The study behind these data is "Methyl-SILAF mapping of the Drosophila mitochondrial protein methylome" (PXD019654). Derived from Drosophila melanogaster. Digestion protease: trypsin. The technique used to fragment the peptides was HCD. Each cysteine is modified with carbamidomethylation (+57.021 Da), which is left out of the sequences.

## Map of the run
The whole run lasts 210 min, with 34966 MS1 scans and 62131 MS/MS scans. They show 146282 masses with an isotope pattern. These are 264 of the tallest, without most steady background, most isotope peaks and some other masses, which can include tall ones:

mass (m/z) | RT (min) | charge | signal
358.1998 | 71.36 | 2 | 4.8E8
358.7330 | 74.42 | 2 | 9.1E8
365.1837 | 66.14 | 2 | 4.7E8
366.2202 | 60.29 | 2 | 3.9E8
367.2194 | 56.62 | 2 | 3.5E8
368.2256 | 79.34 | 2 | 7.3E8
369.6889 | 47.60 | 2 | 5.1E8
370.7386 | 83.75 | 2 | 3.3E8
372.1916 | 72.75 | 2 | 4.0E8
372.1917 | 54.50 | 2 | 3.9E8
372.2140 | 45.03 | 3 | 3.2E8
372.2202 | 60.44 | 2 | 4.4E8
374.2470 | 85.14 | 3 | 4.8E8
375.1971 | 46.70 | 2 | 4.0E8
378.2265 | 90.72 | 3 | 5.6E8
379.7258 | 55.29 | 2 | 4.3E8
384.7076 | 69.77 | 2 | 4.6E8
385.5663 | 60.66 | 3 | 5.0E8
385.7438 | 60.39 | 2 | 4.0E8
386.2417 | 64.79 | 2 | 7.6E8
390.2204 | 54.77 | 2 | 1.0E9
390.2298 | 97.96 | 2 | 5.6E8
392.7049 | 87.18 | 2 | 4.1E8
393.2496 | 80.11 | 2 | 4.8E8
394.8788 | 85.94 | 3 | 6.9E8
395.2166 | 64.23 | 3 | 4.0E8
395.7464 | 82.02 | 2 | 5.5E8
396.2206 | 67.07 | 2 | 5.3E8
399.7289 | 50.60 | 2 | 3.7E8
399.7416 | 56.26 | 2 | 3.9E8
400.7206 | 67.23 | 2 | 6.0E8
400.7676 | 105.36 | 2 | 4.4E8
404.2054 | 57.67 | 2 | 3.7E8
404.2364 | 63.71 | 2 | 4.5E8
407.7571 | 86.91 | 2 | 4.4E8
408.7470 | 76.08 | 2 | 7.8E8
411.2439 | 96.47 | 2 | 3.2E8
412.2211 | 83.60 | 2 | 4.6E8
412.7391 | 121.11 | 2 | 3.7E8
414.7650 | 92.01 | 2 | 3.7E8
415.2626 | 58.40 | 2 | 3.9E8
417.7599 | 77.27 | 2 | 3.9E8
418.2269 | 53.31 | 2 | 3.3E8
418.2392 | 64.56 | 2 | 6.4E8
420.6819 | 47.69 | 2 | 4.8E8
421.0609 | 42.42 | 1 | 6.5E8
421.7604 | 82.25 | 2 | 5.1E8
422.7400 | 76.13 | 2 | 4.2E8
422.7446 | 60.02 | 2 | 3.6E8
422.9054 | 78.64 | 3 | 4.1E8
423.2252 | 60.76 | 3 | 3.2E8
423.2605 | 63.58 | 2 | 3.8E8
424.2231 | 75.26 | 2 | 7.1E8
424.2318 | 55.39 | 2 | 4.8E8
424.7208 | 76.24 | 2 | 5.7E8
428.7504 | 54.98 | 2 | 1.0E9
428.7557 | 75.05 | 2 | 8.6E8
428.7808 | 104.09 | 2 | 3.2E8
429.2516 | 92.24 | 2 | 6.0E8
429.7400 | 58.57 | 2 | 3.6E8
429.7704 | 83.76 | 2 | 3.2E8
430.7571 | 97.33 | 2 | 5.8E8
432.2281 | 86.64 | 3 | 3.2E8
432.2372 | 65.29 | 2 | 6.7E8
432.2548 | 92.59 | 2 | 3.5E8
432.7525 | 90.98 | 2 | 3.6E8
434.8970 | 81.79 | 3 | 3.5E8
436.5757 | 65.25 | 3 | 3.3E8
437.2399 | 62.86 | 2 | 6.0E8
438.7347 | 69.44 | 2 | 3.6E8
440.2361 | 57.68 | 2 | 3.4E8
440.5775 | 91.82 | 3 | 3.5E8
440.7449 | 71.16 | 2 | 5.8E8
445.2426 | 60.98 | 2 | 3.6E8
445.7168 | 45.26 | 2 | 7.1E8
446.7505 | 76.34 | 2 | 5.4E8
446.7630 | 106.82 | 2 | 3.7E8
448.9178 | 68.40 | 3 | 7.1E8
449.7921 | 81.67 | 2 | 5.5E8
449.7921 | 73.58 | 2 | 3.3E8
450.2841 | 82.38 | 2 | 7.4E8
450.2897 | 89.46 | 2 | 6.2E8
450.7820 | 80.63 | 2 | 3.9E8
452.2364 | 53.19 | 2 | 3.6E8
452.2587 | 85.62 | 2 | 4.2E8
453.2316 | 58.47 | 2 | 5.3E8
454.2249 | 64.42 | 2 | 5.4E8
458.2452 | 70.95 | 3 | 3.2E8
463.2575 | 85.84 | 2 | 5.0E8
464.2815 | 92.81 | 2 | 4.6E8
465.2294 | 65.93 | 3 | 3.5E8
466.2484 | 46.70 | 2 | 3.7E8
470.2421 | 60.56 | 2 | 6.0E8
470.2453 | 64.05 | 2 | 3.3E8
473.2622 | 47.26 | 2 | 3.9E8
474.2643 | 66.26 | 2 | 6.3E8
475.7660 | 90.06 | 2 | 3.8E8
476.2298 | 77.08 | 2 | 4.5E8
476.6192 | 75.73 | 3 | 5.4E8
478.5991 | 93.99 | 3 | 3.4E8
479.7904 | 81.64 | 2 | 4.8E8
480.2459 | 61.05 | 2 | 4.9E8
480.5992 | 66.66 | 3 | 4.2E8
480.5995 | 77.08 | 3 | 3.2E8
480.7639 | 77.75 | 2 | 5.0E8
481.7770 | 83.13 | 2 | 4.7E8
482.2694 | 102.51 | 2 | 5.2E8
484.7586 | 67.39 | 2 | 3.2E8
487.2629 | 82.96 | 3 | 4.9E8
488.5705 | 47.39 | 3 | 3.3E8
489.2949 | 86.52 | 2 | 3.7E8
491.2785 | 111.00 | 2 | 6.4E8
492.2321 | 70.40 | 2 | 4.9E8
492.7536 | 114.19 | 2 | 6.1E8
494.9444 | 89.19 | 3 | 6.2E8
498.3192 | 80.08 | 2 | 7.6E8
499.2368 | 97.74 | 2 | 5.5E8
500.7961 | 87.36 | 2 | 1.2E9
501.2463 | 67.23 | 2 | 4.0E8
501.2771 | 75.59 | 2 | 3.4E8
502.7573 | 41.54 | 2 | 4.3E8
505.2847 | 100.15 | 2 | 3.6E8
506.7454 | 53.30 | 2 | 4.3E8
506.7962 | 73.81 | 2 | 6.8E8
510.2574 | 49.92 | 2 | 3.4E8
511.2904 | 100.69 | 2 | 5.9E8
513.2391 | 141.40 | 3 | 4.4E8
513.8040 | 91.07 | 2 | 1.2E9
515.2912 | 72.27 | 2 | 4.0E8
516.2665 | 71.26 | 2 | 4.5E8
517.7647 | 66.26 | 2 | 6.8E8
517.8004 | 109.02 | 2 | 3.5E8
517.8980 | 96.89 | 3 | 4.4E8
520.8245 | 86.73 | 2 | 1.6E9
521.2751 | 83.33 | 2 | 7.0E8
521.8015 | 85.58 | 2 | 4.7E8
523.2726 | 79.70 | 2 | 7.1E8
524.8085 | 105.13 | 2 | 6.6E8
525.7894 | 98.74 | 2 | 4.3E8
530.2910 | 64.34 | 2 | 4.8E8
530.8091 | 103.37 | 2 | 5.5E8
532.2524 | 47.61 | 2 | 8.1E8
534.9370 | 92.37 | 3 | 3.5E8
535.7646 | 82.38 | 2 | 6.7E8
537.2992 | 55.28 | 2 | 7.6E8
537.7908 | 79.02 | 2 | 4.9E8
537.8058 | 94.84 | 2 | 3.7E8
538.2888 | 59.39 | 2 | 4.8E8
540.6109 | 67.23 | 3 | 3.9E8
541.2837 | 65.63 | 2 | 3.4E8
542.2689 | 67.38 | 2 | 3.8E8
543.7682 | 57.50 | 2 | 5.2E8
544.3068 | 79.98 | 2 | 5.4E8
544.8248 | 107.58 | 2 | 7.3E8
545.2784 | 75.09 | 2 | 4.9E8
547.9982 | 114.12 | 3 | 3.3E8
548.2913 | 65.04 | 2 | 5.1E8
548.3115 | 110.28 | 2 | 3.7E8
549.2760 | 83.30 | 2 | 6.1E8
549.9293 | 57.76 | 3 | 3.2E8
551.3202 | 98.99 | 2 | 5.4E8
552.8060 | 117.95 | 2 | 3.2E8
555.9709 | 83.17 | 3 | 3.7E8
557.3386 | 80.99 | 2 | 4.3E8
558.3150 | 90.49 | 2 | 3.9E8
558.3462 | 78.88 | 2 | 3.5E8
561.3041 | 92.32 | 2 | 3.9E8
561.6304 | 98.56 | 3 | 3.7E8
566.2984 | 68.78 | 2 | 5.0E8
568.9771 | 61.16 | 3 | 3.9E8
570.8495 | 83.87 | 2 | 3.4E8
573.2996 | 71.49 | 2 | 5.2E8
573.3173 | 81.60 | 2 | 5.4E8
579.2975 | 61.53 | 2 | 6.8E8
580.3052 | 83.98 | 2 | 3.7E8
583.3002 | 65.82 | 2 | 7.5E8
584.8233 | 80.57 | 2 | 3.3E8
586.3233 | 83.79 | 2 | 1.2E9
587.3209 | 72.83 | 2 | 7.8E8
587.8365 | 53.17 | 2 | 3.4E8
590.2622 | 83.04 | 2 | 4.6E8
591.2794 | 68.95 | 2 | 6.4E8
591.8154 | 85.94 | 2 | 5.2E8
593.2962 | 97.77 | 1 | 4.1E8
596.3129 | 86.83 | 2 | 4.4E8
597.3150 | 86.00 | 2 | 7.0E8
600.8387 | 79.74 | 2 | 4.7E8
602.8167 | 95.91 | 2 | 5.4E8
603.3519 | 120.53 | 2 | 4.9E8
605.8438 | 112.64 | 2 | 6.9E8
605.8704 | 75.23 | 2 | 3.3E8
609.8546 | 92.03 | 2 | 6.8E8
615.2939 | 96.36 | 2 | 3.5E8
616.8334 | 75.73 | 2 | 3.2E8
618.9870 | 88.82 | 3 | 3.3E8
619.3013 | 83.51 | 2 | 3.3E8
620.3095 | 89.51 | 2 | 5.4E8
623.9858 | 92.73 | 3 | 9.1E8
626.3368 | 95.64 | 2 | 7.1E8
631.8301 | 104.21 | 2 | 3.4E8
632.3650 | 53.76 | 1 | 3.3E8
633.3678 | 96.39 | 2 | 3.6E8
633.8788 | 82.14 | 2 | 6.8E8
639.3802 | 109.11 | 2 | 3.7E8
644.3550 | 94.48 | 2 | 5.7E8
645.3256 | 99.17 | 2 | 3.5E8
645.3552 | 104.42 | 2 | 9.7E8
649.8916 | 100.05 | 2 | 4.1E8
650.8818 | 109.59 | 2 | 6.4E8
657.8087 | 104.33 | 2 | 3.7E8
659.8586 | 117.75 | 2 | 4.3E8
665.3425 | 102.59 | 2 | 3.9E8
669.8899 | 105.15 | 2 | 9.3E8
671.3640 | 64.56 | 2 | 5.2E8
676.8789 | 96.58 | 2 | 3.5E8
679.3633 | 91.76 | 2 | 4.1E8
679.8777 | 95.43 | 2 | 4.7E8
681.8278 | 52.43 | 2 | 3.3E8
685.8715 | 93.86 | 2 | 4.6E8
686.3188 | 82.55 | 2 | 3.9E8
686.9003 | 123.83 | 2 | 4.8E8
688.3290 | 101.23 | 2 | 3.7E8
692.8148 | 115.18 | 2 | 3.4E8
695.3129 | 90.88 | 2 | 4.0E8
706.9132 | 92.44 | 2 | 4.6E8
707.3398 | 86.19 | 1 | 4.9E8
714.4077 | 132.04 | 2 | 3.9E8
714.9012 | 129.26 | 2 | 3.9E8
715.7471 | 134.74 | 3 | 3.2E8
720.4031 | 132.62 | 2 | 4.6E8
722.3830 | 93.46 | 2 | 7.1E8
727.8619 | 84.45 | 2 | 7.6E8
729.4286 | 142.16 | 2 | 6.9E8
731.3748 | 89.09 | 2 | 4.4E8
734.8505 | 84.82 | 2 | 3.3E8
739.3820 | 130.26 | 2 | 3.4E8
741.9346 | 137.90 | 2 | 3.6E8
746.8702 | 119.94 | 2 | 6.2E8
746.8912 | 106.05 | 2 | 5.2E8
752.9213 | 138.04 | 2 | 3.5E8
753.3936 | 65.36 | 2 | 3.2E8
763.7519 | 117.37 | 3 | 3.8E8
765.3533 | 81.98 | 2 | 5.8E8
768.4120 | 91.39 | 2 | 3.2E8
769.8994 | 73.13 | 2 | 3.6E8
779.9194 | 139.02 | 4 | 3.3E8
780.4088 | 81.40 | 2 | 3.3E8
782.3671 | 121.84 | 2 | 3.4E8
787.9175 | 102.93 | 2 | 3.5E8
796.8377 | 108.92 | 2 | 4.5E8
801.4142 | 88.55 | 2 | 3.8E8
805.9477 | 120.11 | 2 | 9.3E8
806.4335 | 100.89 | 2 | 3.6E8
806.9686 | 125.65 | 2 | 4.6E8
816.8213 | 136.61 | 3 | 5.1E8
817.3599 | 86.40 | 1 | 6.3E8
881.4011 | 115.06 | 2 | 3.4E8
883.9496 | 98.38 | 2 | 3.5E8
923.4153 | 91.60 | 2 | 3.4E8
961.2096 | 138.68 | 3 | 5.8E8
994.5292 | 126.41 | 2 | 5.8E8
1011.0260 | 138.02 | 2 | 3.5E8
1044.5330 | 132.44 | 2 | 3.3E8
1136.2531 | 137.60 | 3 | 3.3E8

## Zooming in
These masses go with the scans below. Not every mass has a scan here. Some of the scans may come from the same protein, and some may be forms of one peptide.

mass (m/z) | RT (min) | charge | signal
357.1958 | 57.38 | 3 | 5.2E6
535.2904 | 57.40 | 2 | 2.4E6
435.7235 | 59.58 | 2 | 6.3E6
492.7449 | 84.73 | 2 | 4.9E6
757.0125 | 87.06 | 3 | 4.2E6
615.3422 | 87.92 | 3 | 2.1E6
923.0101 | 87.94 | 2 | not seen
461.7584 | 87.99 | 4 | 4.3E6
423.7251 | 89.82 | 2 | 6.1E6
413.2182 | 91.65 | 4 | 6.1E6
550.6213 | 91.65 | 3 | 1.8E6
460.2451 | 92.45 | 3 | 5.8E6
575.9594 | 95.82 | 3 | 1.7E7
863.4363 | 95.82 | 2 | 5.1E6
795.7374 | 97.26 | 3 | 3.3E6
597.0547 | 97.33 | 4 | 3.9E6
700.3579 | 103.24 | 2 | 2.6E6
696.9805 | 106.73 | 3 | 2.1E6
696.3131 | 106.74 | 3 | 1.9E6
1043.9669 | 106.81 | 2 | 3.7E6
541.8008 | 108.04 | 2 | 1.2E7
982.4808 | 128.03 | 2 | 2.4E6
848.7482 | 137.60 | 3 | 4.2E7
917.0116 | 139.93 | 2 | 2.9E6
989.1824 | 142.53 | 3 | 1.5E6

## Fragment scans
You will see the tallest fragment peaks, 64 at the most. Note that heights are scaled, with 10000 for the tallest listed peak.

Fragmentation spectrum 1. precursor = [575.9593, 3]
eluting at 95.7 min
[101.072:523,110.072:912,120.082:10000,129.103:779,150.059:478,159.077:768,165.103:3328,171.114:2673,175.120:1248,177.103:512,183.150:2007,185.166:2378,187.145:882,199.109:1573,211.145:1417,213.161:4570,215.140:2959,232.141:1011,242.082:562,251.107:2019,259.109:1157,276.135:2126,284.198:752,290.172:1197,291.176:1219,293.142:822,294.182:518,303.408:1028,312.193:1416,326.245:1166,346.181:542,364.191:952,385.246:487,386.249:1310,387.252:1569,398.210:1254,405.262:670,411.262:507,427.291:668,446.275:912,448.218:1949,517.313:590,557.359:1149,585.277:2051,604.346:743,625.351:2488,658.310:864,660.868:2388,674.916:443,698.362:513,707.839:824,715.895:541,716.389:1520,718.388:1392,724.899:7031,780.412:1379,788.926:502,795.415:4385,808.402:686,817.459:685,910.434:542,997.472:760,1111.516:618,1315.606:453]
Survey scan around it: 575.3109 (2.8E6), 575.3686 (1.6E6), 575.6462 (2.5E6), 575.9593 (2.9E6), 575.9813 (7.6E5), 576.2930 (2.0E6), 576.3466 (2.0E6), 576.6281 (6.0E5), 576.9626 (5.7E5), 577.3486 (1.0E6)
Fragment assignments:
175.120,y1
232.141,y2
448.218,y4
585.277,y5
293.142,y5++
698.362,y6
795.415,y7
398.210,y7++
910.434,y8
997.472,y9
1111.516,y10
1315.606,y12
658.310,y12++
707.839,y13++
199.109,b2
312.193,b3
411.262,b4
294.182,b3-H2O
171.114,a2
284.198,a3
110.072,imm. H
120.082,imm. F
Peptide: TPIVGFNSDPLHSEGR [confident]
From: NAD kinase 2, mitochondrial (Nadk2, A0A0B4KEG0)

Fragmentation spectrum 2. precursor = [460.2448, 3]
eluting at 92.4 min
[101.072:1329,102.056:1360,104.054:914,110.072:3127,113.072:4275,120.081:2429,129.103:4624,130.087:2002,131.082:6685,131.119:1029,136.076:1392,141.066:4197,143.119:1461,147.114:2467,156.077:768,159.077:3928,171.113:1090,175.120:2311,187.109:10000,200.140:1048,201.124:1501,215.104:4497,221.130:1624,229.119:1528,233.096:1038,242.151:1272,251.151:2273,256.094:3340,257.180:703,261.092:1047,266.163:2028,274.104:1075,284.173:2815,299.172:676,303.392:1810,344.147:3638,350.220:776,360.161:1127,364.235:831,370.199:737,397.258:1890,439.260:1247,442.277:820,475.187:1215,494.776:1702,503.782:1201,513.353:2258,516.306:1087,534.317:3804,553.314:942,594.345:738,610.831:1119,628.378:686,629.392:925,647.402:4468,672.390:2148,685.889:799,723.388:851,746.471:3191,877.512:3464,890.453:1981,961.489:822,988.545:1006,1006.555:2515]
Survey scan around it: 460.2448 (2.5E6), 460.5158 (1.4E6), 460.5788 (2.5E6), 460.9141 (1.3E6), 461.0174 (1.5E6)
Fragment assignments:
147.114,y1
284.173,y2
397.258,y3
534.317,y4
647.402,y5
746.471,y6
877.512,y7
439.260,y7++
1006.555,y8
503.782,y8++
553.314,y9++
610.831,y10++
159.077,b2
274.104,b3
129.103,y1-H2O
130.087,y1-NH3
266.163,y2-H2O
516.306,y4-H2O
988.545,y8-H2O
494.776,y8-H2O++
141.066,b2-H2O
256.094,b3-H2O
131.082,a2
187.109,internal DV-CO
201.124,internal VE-CO
215.104,internal DV
229.119,internal VE
233.096,internal EM-CO
251.151,internal LH
261.092,internal EM
344.147,internal DVE
350.220,internal VLH
360.161,internal VEM
364.235,internal LHL
475.187,internal DVEM
102.056,imm. E
104.054,imm. M
110.072,imm. H
Peptide: GTDVEMVLHLHK [confident]
From: NAD kinase 2, mitochondrial (Nadk2, A0A0B4KEG0)

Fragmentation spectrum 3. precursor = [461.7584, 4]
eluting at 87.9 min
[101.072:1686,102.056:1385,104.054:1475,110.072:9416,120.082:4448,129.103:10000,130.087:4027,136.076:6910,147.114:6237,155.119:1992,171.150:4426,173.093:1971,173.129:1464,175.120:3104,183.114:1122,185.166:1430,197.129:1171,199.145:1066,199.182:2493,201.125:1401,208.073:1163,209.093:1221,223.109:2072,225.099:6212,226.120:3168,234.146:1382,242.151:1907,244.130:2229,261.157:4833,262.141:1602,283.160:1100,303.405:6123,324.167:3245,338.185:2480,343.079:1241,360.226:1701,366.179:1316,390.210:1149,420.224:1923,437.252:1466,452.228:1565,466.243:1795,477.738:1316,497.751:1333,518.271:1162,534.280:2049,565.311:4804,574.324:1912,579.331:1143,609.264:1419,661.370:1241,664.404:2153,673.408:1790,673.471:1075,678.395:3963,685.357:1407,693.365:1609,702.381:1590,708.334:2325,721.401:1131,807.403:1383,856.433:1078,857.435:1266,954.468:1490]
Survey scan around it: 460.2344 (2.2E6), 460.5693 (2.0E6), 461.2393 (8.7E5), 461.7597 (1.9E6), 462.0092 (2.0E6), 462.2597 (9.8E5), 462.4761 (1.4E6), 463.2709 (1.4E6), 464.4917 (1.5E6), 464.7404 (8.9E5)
Fragment assignments:
147.114,y1
261.157,y2
360.226,y3
574.324,y5
702.381,y6
420.224,y7++
954.468,y8
477.738,y8++
534.280,y9++
324.167,b3
437.252,b4
565.311,b5
283.160,b5++
678.395,b6
693.365,b12++
129.103,y1-H2O
130.087,y1-NH3
244.130,y2-NH3
685.357,y6-NH3
661.370,b6-NH3
338.185,internal SHL
366.179,internal LDH
466.243,internal SHLQ
101.072,imm. Q
110.072,imm. H
Peptide: VSHLQLVLDHQDVVNK [confident]
From: NAD kinase 2, mitochondrial (Nadk2, A0A0B4KEG0)

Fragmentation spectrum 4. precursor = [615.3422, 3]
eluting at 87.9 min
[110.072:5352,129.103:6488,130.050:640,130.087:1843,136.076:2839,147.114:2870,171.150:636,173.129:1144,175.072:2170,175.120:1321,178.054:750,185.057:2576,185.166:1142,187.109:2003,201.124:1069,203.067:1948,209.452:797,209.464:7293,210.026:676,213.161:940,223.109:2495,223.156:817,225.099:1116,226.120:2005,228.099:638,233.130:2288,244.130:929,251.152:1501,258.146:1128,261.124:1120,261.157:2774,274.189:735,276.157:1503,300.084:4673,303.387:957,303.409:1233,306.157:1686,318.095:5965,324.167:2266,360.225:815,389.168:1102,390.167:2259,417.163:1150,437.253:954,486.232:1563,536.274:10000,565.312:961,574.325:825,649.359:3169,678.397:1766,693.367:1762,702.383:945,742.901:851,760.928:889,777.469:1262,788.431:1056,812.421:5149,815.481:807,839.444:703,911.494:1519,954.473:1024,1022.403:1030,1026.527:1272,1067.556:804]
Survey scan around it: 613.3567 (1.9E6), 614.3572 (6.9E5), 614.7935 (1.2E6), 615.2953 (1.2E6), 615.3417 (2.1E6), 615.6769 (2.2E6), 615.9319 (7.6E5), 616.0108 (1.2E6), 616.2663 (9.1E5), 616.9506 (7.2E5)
The same neutral mass as scan 3, at another charge and at about the same time. The peaks in common include scan 3's b6, b12++, y1, y2, y3, y5, y6 and y8.
Fragment assignments:
147.114,y1
261.157,y2
360.225,y3
574.325,y5
702.383,y6
839.444,y7
954.473,y8
1067.556,y9
760.928,y13++
187.109,b2
324.167,b3
437.253,b4
565.312,b5
678.397,b6
777.469,b7
693.367,b12++
742.901,b13++
129.103,y1-H2O
130.087,y1-NH3
244.130,y2-NH3
306.157,b3-H2O
110.072,imm. H
Peptide: VSHLQLVLDHQDVVNK [confident]
From: NAD kinase 2, mitochondrial (Nadk2, A0A0B4KEG0)

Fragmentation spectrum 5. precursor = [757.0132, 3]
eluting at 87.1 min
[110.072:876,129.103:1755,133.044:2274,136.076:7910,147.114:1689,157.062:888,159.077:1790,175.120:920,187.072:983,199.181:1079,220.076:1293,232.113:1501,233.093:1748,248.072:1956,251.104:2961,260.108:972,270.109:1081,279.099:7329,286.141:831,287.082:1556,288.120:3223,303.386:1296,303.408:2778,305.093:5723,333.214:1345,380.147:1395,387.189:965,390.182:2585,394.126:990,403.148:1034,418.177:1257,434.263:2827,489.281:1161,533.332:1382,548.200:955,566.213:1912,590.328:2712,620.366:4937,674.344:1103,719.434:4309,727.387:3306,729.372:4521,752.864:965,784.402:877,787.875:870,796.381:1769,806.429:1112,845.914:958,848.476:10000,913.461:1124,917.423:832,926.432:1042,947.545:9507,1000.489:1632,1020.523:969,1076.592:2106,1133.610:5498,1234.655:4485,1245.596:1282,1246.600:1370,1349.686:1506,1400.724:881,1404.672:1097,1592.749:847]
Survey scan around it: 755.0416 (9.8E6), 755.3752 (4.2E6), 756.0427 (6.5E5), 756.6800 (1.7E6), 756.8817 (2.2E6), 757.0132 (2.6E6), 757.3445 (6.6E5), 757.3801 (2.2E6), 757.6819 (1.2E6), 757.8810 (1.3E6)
Fragment assignments:
175.120,y1
489.281,y4
590.328,y5
727.387,y6
913.461,y7
1245.596,y11
752.864,y14++
796.381,y15++
845.914,y16++
248.072,b2
305.093,b3
418.177,b4
917.423,y17-NH3++
287.082,b3-H2O
133.044,a1
220.076,a2
390.182,a4
110.072,imm. H
1246.600,y11 isotope
Peptide: CSGLCVSTGTGSTSWHTSINR at M+1 [confident]
From: NAD kinase 2, mitochondrial (Nadk2, A0A0B4KEG0)

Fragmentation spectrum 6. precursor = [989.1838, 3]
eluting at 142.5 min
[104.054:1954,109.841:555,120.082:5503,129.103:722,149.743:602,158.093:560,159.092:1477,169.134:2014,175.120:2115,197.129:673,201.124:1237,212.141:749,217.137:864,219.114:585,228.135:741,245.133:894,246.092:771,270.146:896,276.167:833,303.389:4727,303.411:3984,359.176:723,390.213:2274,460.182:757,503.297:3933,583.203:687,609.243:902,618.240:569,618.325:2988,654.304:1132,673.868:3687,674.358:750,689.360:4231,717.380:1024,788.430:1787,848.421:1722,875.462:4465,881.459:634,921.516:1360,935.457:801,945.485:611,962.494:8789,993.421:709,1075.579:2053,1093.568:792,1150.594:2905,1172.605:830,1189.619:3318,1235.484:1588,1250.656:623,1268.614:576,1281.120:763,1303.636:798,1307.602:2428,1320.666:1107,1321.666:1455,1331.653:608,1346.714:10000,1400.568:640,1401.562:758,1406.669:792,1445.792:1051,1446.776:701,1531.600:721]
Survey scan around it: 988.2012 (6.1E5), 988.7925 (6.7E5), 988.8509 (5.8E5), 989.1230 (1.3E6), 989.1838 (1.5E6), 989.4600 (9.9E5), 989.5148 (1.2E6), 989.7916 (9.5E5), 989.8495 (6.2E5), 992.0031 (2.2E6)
Fragment assignments:
175.120,y1
390.213,y4
503.297,y5
921.516,y9
1093.568,y11
1150.594,y12
1346.714,y14
673.868,y14++
1445.792,y15
717.380,b7
848.421,b8
935.457,b9
1307.602,b12
654.304,b12++
1406.669,b13
158.093,y1-NH3
270.146,b3-H2O
169.134,internal VP-CO
197.129,internal VP
201.124,internal SL
460.182,internal SWAD
104.054,imm. M
120.082,imm. F
159.092,imm. W
Peptide: SSLSKDVMSWADVIVPVGGDGTFLLSAGR at M+1 [confident]
From: NAD kinase 2, mitochondrial (Nadk2, A0A0B4KEG0)

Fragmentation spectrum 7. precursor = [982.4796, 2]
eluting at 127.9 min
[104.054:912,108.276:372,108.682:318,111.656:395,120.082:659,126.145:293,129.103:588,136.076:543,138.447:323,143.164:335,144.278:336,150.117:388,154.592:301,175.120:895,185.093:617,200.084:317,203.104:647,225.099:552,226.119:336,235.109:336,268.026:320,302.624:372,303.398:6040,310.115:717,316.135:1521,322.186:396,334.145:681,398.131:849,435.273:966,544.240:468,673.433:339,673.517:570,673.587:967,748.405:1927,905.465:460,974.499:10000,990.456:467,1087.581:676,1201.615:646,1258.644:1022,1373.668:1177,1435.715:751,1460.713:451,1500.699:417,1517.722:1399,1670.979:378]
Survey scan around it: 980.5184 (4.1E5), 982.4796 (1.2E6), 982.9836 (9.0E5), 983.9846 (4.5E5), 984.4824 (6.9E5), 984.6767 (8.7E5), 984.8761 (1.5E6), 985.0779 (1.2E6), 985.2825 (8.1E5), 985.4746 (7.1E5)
Fragment assignments:
175.120,y1
322.186,y2
435.273,y3
748.405,y6
974.499,y8
1087.581,y9
1201.615,y10
1258.644,y11
1373.668,y12
1460.713,y13
1517.722,y14
203.104,b2
334.145,b3
990.456,b10
1500.699,y14-NH3
185.093,b2-H2O
316.135,b3-H2O
104.054,imm. M
120.082,imm. F
Peptide: TTMLGSN(deam)GNIPEPTDLFR [confident]
From: NAD kinase 2, mitochondrial (Nadk2, A0A0B4KEG0)

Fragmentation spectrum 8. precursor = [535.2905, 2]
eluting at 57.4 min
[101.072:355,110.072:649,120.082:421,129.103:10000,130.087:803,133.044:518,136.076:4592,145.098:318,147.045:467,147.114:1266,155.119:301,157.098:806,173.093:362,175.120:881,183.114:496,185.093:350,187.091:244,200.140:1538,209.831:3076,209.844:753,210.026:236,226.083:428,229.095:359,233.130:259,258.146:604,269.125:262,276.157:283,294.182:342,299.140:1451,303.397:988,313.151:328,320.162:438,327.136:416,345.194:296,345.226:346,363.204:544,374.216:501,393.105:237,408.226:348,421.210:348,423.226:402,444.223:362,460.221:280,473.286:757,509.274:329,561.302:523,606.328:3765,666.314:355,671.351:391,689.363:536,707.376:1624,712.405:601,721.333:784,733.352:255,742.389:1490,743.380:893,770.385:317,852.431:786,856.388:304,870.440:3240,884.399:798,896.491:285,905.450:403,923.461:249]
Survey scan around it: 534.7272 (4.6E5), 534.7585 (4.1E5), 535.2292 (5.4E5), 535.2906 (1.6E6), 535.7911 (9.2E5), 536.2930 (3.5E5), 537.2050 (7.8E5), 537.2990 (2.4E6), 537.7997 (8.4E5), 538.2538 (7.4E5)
Fragment assignments:
147.114,y1
294.182,y2
408.226,y3
509.274,y4
606.328,y5
707.376,y6
870.440,y7
200.140,b2
363.204,b3
561.302,b5
923.461,b8
129.103,y1-H2O
130.087,y1-NH3
689.363,y6-H2O
852.431,y7-H2O
183.114,b2-NH3
345.194,b3-H2O
905.450,b8-H2O
313.151,internal PTN
460.221,internal PTNF
120.082,imm. F
136.076,imm. Y
Peptide: AKYTPTNFK [confident]
From: NAD kinase 2, mitochondrial (Nadk2, A0A0B4KEG0)

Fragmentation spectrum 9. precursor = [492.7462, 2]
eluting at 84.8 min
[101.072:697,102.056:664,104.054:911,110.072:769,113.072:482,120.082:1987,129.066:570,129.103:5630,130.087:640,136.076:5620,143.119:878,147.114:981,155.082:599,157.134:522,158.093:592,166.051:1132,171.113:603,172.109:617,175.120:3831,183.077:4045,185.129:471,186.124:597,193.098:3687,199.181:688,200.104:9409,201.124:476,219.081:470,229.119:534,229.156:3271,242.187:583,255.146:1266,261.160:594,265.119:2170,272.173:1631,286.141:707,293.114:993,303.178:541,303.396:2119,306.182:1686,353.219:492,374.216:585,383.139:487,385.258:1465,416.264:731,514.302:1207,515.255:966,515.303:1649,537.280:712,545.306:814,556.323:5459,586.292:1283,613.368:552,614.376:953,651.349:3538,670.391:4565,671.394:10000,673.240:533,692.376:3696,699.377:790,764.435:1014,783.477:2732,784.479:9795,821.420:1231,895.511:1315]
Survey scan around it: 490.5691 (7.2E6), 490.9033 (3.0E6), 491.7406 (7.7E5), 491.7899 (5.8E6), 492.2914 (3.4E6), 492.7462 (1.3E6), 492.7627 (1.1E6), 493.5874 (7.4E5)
Fragment assignments:
175.120,y1
416.264,y3
545.306,y4
692.376,y5
821.420,y6
293.114,b2
158.093,y1-NH3
265.119,a2
101.072,imm. Q
102.056,imm. E
120.082,imm. F
136.076,imm. Y
Peptide: YEFEQLR [confident]
From: NAD kinase 2, mitochondrial (Nadk2, A0A0B4KEG0)

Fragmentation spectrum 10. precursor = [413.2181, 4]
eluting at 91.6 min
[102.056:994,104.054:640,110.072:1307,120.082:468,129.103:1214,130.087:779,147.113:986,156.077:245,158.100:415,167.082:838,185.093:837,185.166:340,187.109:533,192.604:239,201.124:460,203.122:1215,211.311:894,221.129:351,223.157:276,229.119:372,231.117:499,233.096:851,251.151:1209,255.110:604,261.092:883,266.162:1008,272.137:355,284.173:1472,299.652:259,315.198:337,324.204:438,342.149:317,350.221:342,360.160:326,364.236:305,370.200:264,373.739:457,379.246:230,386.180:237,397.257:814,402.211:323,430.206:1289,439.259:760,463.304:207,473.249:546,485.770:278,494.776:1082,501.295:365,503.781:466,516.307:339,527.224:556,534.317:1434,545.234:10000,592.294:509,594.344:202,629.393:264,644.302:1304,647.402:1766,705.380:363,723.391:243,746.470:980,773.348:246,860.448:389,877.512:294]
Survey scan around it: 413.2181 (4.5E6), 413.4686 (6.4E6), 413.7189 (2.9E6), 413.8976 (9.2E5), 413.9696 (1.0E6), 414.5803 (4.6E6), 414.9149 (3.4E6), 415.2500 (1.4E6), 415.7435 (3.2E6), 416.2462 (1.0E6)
Relative to scan 2, the neutral mass is about 271.13 Da heavier. Recurring here: scan 2's y2, y3, y4, y5, y6, y7, y7++ and y8++. Shifted by that mass: that scan's b2 to 430.206 (b4 here), b3 to 545.234 (b5 here).
Fragment assignments:
147.113,y1
284.173,y2
397.257,y3
534.317,y4
647.402,y5
324.204,y5++
746.470,y6
373.739,y6++
877.512,y7
439.259,y7++
503.781,y8++
272.137,b2
430.206,b4
545.234,b5
644.302,b6
773.348,b7
129.103,y1-H2O
130.087,y1-NH3
266.162,y2-H2O
379.246,y3-H2O
516.307,y4-H2O
494.776,y8-H2O++
255.110,b2-NH3
156.077,b3-H2O++
527.224,b5-H2O
402.211,a4
201.124,internal VE-CO
203.122,internal MV-CO
223.157,internal LH-CO
229.119,internal VE
231.117,internal MV
233.096,internal EM-CO
251.151,internal LH
261.092,internal EM
342.149,internal VEM-H2O
350.221,internal VLH
360.160,internal VEM
364.236,internal LHL
463.304,internal VLHL
473.249,internal EMVL
501.295,internal LHLH
102.056,imm. E
104.054,imm. M
110.072,imm. H
Peptide: DRGTDVEMVLHLHK [confident]
From: NAD kinase 2, mitochondrial (Nadk2, A0A0B4KEG0)

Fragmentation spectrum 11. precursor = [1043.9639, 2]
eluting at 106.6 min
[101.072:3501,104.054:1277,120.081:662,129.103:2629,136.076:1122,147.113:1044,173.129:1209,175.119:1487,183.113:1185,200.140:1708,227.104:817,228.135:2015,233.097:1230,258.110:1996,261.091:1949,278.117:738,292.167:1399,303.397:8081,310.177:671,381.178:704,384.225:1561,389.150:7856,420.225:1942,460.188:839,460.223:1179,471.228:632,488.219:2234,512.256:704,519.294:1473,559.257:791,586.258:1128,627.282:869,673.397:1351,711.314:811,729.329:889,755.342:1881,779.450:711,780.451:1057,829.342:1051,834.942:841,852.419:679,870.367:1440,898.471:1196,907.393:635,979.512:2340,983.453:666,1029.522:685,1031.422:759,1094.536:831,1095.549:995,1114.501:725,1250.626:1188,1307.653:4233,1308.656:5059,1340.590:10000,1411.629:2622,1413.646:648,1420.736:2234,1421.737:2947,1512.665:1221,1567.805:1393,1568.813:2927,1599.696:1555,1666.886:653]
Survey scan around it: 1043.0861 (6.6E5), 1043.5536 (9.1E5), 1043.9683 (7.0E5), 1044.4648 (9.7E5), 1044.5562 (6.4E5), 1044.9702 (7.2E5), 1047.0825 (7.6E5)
Fragment assignments:
147.113,y1
310.177,y2
512.256,y4
627.282,y5
755.342,y6
870.367,y7
983.453,y8
1114.501,y9
1340.590,y11
1411.629,y12
1512.665,y13
1599.696,y14
261.091,b2
389.150,b3
488.219,b4
129.103,y1-H2O
292.167,y2-H2O
729.329,b7-H2O
233.097,a2
460.223,a4
471.228,internal PEML
586.258,internal PEMLD
101.072,imm. Q
104.054,imm. M
136.076,imm. Y
Peptide: MEQVSTAPEMLDQDMAYK [confident]
From: NAD kinase 2, mitochondrial (Nadk2, A0A0B4KEG0)

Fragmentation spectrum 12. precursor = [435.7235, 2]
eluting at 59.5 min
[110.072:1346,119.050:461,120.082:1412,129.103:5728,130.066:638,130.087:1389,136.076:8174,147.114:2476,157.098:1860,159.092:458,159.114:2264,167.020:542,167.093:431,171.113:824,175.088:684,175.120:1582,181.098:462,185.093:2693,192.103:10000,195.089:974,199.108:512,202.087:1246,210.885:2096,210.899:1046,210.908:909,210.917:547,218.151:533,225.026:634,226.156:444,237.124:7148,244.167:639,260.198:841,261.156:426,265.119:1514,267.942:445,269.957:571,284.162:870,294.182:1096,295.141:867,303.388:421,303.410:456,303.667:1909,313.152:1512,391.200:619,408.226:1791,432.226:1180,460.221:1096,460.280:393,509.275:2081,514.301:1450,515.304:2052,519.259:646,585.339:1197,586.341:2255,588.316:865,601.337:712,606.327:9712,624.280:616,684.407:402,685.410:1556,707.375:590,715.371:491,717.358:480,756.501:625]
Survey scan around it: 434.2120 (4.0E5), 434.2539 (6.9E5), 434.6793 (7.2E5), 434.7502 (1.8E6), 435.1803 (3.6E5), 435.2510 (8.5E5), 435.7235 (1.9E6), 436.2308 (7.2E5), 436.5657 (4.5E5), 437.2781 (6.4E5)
Relative to scan 8, this peptide measures about 199.13 Da lighter. The peaks in common include that scan's y1, y2, y3, y4, y5 and y6.
Fragment assignments:
147.114,y1
294.182,y2
408.226,y3
509.275,y4
606.327,y5
303.667,y5++
707.375,y6
265.119,b2
129.103,y1-H2O
130.087,y1-NH3
391.200,y3-NH3
588.316,y5-H2O
237.124,a2
171.113,internal TP-CO
181.098,internal TP-H2O
199.108,internal TP
295.141,internal PTN-H2O
313.152,internal PTN
460.221,internal PTNF
120.082,imm. F
136.076,imm. Y
Peptide: YTPTNFK [confident]
From: NAD kinase 2, mitochondrial (Nadk2, A0A0B4KEG0)

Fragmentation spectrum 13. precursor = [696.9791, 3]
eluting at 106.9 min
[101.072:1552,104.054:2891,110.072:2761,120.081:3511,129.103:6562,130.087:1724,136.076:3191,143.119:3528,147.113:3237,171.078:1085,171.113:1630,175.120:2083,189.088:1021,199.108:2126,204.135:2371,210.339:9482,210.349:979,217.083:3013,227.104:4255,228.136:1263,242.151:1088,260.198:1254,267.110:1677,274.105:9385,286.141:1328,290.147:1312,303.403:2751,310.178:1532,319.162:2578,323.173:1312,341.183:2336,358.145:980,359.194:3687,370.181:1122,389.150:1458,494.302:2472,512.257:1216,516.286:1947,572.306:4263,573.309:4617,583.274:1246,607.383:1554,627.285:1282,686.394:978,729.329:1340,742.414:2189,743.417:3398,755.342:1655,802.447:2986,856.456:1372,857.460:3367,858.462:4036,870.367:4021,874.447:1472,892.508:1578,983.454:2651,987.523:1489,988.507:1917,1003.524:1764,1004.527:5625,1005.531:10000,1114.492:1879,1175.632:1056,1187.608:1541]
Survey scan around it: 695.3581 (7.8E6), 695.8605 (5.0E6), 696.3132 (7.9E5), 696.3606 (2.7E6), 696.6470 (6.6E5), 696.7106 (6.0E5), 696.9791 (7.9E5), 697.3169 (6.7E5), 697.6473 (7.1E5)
Fragment assignments:
147.113,y1
310.178,y2
512.257,y4
627.285,y5
755.342,y6
870.367,y7
983.454,y8
1114.492,y9
389.150,b3
129.103,y1-H2O
130.087,y1-NH3
729.329,b7-H2O
101.072,imm. Q
104.054,imm. M
136.076,imm. Y
Peptide: MEQVSTAPEMLDQDMAYK at M+2 [confident]
From: NAD kinase 2, mitochondrial (Nadk2, A0A0B4KEG0)

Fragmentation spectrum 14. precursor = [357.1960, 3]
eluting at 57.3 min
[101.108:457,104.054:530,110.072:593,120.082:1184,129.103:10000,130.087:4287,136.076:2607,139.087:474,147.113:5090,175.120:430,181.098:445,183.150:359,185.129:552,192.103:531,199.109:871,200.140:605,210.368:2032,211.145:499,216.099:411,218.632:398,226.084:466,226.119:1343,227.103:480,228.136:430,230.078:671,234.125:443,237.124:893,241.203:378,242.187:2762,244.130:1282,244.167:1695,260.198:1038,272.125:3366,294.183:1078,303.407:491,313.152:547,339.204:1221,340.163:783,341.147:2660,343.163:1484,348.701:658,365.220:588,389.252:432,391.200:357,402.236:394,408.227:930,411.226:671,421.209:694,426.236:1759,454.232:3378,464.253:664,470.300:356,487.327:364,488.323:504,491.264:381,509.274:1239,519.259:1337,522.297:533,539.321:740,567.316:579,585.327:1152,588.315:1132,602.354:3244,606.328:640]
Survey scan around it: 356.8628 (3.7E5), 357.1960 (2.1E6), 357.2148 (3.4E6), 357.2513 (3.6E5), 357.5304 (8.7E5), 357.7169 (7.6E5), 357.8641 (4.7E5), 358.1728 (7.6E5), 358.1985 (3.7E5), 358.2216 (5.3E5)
The same neutral mass as scan 8, in a different charge state and at about the same time. Recurring here: that scan's b2, y1, y2, y3, y4 and y5.
Fragment assignments:
147.113,y1
294.183,y2
408.227,y3
509.274,y4
606.328,y5
200.140,b2
464.253,b4
129.103,y1-H2O
130.087,y1-NH3
391.200,y3-NH3
491.264,y4-H2O
588.315,y5-H2O
313.152,internal PTN
101.108,imm. K
120.082,imm. F
136.076,imm. Y
Peptide: AKYTPTNFK [confident]
From: NAD kinase 2, mitochondrial (Nadk2, A0A0B4KEG0)

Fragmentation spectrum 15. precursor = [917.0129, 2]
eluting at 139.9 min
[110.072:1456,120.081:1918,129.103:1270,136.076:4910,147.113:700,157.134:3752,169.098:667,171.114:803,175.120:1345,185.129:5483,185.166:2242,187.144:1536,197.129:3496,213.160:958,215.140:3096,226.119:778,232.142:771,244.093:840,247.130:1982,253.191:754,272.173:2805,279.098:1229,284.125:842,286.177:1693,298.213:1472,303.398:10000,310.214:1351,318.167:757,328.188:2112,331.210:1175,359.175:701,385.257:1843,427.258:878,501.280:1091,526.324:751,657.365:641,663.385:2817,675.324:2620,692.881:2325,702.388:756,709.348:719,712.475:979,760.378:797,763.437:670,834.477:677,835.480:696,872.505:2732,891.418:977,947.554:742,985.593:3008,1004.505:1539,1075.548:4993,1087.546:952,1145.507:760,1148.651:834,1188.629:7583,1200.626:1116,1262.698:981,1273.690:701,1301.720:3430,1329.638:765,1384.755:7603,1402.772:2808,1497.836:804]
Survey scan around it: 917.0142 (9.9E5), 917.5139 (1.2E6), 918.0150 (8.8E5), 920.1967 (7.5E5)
Fragment assignments:
247.130,y2
318.167,y3
185.129,b2
298.213,b3
427.258,b4
526.324,b5
663.385,b6
1004.505,b9
1075.548,b10
1188.629,b11
1301.720,b12
1402.772,b13
1384.755,b13-H2O
692.881,b13-H2O++
1497.836,b14-H2O
157.134,a2
187.144,internal LT-CO
197.129,internal LT-H2O
215.140,internal LT
286.177,internal TIA
110.072,imm. H
Peptide: ALLEVHPEDALLTIALD [confident]
From: NAD kinase 2, mitochondrial (Nadk2, A0A0B4KEG0)

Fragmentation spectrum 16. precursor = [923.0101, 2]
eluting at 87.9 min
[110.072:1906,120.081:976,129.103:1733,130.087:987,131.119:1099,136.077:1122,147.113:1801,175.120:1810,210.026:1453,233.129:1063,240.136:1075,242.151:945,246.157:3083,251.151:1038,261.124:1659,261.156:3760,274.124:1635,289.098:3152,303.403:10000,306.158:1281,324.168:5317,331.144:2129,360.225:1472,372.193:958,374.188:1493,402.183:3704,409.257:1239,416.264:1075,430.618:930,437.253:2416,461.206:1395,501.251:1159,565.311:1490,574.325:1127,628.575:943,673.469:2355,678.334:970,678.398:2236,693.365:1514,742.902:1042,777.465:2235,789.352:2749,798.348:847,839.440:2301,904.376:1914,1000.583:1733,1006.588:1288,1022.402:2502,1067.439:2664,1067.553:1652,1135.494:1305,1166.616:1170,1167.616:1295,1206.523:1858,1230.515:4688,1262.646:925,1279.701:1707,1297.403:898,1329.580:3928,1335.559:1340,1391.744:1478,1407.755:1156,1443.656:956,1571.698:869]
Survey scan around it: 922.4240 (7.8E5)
Fragment assignments:
147.113,y1
261.156,y2
360.225,y3
574.325,y5
839.440,y7
1067.553,y9
1166.616,y10
1279.701,y11
1407.755,y12
324.168,b3
437.253,b4
565.311,b5
678.398,b6
777.465,b7
693.365,b12++
742.902,b13++
129.103,y1-H2O
130.087,y1-NH3
306.158,b3-H2O
409.257,a4
110.072,imm. H
1167.616,y10 isotope
Peptide: VSHLQLVLDHQDVVNK at M+1 [confident]
From: NAD kinase 2, mitochondrial (Nadk2, A0A0B4KEG0)

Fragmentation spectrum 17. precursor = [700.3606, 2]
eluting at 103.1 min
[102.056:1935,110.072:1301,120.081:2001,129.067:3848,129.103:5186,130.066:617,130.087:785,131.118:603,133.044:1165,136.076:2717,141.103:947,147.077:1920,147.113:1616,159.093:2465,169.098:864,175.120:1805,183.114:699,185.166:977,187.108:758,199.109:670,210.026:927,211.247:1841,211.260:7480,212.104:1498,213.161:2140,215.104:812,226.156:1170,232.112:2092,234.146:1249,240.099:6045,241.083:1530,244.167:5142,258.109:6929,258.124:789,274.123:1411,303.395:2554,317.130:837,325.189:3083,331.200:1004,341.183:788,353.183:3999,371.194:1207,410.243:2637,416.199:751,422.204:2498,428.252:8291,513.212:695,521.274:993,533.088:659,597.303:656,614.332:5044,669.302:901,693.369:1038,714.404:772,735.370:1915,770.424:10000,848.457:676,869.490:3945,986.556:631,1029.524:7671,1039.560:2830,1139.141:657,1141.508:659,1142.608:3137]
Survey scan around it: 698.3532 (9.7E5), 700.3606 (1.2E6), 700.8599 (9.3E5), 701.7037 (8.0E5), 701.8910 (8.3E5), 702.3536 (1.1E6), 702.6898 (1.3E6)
Fragment assignments:
147.113,y1
244.167,y2
331.200,y3
428.252,y4
614.332,y5
770.424,y7
869.490,y8
1029.524,y9
1142.608,y10
258.109,b2
371.194,b3
129.103,y1-H2O
130.087,y1-NH3
226.156,y2-H2O
410.243,y4-H2O
597.303,y5-NH3
240.099,b2-H2O
241.083,b2-NH3
353.183,b3-H2O
513.212,b4-H2O
669.302,b6-H2O
102.056,a1
274.123,internal IC
317.130,internal CVG
416.199,internal CVGV
133.044,imm. C(cam)
159.093,imm. W
Peptide: EQICVGVWPSPK [confident]
From: NAD kinase 2, mitochondrial (Nadk2, A0A0B4KEG0)

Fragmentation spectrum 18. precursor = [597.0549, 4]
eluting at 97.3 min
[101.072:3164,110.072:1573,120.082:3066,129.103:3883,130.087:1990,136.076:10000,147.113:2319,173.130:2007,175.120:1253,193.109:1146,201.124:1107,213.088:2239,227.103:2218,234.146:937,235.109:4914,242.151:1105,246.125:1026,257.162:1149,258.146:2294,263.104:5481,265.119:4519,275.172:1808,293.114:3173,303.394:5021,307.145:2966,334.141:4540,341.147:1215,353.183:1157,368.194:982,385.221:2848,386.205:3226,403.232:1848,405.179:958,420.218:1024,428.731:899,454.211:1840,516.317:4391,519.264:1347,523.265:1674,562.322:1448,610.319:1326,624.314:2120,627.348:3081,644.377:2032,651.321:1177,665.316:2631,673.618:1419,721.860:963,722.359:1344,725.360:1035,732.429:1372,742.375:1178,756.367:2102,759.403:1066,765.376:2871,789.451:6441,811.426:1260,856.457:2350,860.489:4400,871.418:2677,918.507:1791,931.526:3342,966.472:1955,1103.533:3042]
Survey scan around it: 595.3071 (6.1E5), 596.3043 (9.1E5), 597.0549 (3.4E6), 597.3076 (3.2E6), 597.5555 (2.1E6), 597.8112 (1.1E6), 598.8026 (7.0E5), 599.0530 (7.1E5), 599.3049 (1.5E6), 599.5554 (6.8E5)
Fragment assignments:
147.113,y1
275.172,y2
403.232,y3
516.317,y4
644.377,y5
759.403,y6
856.457,y7
428.731,y7++
293.114,b2
966.472,b7
1103.533,b8
665.316,b10++
721.860,b11++
765.376,b12++
871.418,b14++
129.103,y1-H2O
130.087,y1-NH3
257.162,y2-H2O
258.146,y2-NH3
385.221,y3-H2O
386.205,y3-NH3
627.348,y5-NH3
742.375,y6-NH3
420.218,y7-NH3++
756.367,b12-H2O++
265.119,a2
173.130,internal LS-CO
201.124,internal LS
213.088,internal PD
227.103,internal PE
242.151,internal QL
341.147,internal PDQ
405.179,internal FEQ
101.072,imm. Q
110.072,imm. H
120.082,imm. F
136.076,imm. Y
722.359,b11++ isotope
Peptide: YEFEQLRHPELSPDQLQQK [confident]
From: NAD kinase 2, mitochondrial (Nadk2, A0A0B4KEG0)

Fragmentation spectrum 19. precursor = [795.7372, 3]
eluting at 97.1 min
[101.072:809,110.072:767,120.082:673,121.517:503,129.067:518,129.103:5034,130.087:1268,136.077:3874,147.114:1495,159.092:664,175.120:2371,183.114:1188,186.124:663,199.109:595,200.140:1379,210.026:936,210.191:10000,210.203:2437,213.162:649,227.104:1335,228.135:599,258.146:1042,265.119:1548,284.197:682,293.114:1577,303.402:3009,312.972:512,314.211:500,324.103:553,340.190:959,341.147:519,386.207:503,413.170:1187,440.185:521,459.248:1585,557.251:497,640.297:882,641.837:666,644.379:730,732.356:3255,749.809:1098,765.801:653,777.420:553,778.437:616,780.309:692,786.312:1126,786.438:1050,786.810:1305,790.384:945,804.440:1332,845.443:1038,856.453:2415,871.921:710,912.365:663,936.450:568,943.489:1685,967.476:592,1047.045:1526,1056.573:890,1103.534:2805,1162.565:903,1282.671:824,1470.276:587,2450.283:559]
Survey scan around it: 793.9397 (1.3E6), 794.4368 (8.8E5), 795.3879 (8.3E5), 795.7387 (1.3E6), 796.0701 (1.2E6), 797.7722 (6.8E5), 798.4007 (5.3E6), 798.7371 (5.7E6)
Same neutral mass as scan 18, in a different charge state and at about the same time. The peaks in common include scan 18's b2, b8, y1, y5 and y7.
Fragment assignments:
147.114,y1
644.379,y5
856.453,y7
943.489,y8
1056.573,y9
1282.671,y11
641.837,y11++
1047.045,y17++
293.114,b2
440.185,b3
1103.534,b8
129.103,y1-H2O
130.087,y1-NH3
258.146,y2-NH3
386.207,y3-NH3
265.119,a2
340.190,internal PEL
341.147,internal PDQ
101.072,imm. Q
110.072,imm. H
120.082,imm. F
136.077,imm. Y
Peptide: YEFEQLRHPELSPDQLQQK [probable]
From: NAD kinase 2, mitochondrial (Nadk2, A0A0B4KEG0)

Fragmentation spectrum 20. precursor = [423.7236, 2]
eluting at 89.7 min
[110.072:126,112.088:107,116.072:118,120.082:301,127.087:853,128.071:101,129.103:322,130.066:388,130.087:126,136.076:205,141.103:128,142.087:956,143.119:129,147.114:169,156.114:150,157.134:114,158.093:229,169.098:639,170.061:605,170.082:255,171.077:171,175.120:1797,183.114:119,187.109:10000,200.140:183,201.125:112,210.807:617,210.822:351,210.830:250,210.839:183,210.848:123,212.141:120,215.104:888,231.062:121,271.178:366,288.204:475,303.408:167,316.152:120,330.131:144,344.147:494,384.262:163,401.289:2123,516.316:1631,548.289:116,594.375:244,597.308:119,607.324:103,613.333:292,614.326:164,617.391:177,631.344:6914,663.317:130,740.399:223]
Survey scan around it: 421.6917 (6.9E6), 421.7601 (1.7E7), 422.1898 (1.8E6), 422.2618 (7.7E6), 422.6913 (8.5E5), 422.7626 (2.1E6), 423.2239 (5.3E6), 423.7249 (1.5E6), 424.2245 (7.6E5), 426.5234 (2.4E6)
Fragment assignments:
175.120,y1
288.204,y2
401.289,y3
516.316,y4
631.344,y5
215.104,b2
330.131,b3
158.093,y1-NH3
271.178,y2-NH3
384.262,y3-NH3
613.333,y5-H2O
187.109,a2
231.062,internal DD
344.147,internal DDL
112.088,imm. R-NH3
Peptide: DVDDLLR at M+1 [confident]
From: NAD kinase 2, mitochondrial (Nadk2, A0A0B4KEG0)

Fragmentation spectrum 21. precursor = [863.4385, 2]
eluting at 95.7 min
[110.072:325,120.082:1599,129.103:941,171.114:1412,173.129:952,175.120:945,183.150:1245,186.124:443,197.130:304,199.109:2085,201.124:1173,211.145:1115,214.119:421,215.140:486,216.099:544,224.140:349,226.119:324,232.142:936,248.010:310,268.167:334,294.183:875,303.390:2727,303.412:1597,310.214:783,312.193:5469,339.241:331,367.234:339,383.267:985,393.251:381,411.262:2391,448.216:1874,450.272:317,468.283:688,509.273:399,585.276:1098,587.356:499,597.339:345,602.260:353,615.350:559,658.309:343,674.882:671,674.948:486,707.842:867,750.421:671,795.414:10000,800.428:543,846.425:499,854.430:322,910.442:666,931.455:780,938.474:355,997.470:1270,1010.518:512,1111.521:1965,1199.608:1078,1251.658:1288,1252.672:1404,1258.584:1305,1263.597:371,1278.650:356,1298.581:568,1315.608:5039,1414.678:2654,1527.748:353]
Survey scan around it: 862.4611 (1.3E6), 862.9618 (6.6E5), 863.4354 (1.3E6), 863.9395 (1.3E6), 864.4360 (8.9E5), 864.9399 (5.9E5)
The same neutral mass as scan 1, at another charge and at about the same time. Recurring here: scan 1's y5, y7, y8, y9, y10, y12, y12++ and y13++.
Fragment assignments:
175.120,y1
232.142,y2
448.216,y4
585.276,y5
795.414,y7
910.442,y8
997.470,y9
1111.521,y10
1258.584,y11
1315.608,y12
658.309,y12++
1414.678,y13
707.842,y13++
1527.748,y14
199.109,b2
312.193,b3
411.262,b4
468.283,b5
615.350,b6
931.455,b9
1278.650,b12
1298.581,y12-NH3
294.183,b3-H2O
393.251,b4-H2O
450.272,b5-H2O
597.339,b6-H2O
171.114,a2
383.267,a4
587.356,a6
854.430,precursor-H2O++
183.150,internal PI-CO
211.145,internal PI
310.214,internal PIV
367.234,internal PIVG
110.072,imm. H
120.082,imm. F
Peptide: TPIVGFNSDPLHSEGR [confident]
From: NAD kinase 2, mitochondrial (Nadk2, A0A0B4KEG0)

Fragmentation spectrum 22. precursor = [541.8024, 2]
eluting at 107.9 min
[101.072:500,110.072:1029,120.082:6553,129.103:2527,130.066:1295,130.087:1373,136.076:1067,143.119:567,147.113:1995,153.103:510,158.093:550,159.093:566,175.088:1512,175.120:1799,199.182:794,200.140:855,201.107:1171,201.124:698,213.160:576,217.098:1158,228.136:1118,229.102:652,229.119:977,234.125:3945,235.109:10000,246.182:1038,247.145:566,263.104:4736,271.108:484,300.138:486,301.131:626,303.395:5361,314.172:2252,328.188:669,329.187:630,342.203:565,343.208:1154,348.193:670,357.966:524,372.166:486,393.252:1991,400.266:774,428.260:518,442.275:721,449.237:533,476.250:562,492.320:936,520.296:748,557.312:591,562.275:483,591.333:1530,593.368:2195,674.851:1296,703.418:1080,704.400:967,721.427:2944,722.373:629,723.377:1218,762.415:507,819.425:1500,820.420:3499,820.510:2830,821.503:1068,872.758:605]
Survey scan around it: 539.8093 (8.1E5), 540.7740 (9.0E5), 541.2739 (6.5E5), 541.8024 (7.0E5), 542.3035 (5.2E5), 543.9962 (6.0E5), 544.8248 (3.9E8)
Fragment assignments:
147.113,y1
246.182,y2
393.252,y3
492.320,y4
593.368,y5
721.427,y6
263.104,b2
129.103,y1-H2O
130.087,y1-NH3
703.418,y6-H2O
704.400,y6-NH3
235.109,a2
348.193,internal TVF
476.250,internal FVQT
101.072,imm. Q
120.082,imm. F
Peptide: DFVQTVFVK [confident]
From: NAD kinase 2, mitochondrial (Nadk2, A0A0B4KEG0)

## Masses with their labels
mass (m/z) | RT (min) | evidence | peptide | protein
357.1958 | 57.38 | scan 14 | AKYTPTNFK | Nadk2
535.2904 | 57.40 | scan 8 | AKYTPTNFK | Nadk2
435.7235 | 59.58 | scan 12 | YTPTNFK | Nadk2
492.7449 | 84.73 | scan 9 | YEFEQLR | Nadk2
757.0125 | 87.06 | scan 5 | CSGLCVSTGTGSTSWHTSINR at M+1 | Nadk2
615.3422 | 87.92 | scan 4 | VSHLQLVLDHQDVVNK | Nadk2
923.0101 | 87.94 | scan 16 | VSHLQLVLDHQDVVNK at M+1 | Nadk2
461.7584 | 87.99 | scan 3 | VSHLQLVLDHQDVVNK | Nadk2
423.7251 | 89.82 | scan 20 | DVDDLLR at M+1 | Nadk2
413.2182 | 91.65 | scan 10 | DRGTDVEMVLHLHK | Nadk2
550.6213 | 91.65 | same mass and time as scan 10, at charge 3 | DRGTDVEMVLHLHK | Nadk2
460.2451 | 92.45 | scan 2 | GTDVEMVLHLHK | Nadk2
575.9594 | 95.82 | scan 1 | TPIVGFNSDPLHSEGR | Nadk2
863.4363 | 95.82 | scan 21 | TPIVGFNSDPLHSEGR | Nadk2
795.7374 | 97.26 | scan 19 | YEFEQLRHPELSPDQLQQK | Nadk2
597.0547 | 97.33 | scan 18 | YEFEQLRHPELSPDQLQQK | Nadk2
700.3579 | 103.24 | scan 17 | EQICVGVWPSPK | Nadk2
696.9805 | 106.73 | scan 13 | MEQVSTAPEMLDQDMAYK at M+2 | Nadk2
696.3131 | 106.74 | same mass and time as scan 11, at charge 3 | MEQVSTAPEMLDQDMAYK | Nadk2
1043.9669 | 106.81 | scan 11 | MEQVSTAPEMLDQDMAYK | Nadk2
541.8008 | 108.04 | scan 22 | DFVQTVFVK | Nadk2
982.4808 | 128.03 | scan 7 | TTMLGSN(deam)GNIPEPTDLFR | Nadk2
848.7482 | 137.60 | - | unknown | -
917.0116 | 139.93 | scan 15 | ALLEVHPEDALLTIALD | Nadk2
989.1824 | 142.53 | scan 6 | SSLSKDVMSWADVIVPVGGDGTFLLSAGR at M+1 | Nadk2

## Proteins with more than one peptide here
- Scans 1, 2, 3, 4, 5, 6, 7, 8, 9, 10, 11, 12, 13, 14, 15, 16, 17, 18, 19, 20, 21 and 22: 16 peptides of NAD kinase 2, mitochondrial (Nadk2, A0A0B4KEG0). These scans cover residues 16-24, 37-55, 58-71, 101-129, 141-156, 189-206, 212-229, 256-271, 274-294, 299-305, 348-359, 365-373 and 397-413 of its 413 residues.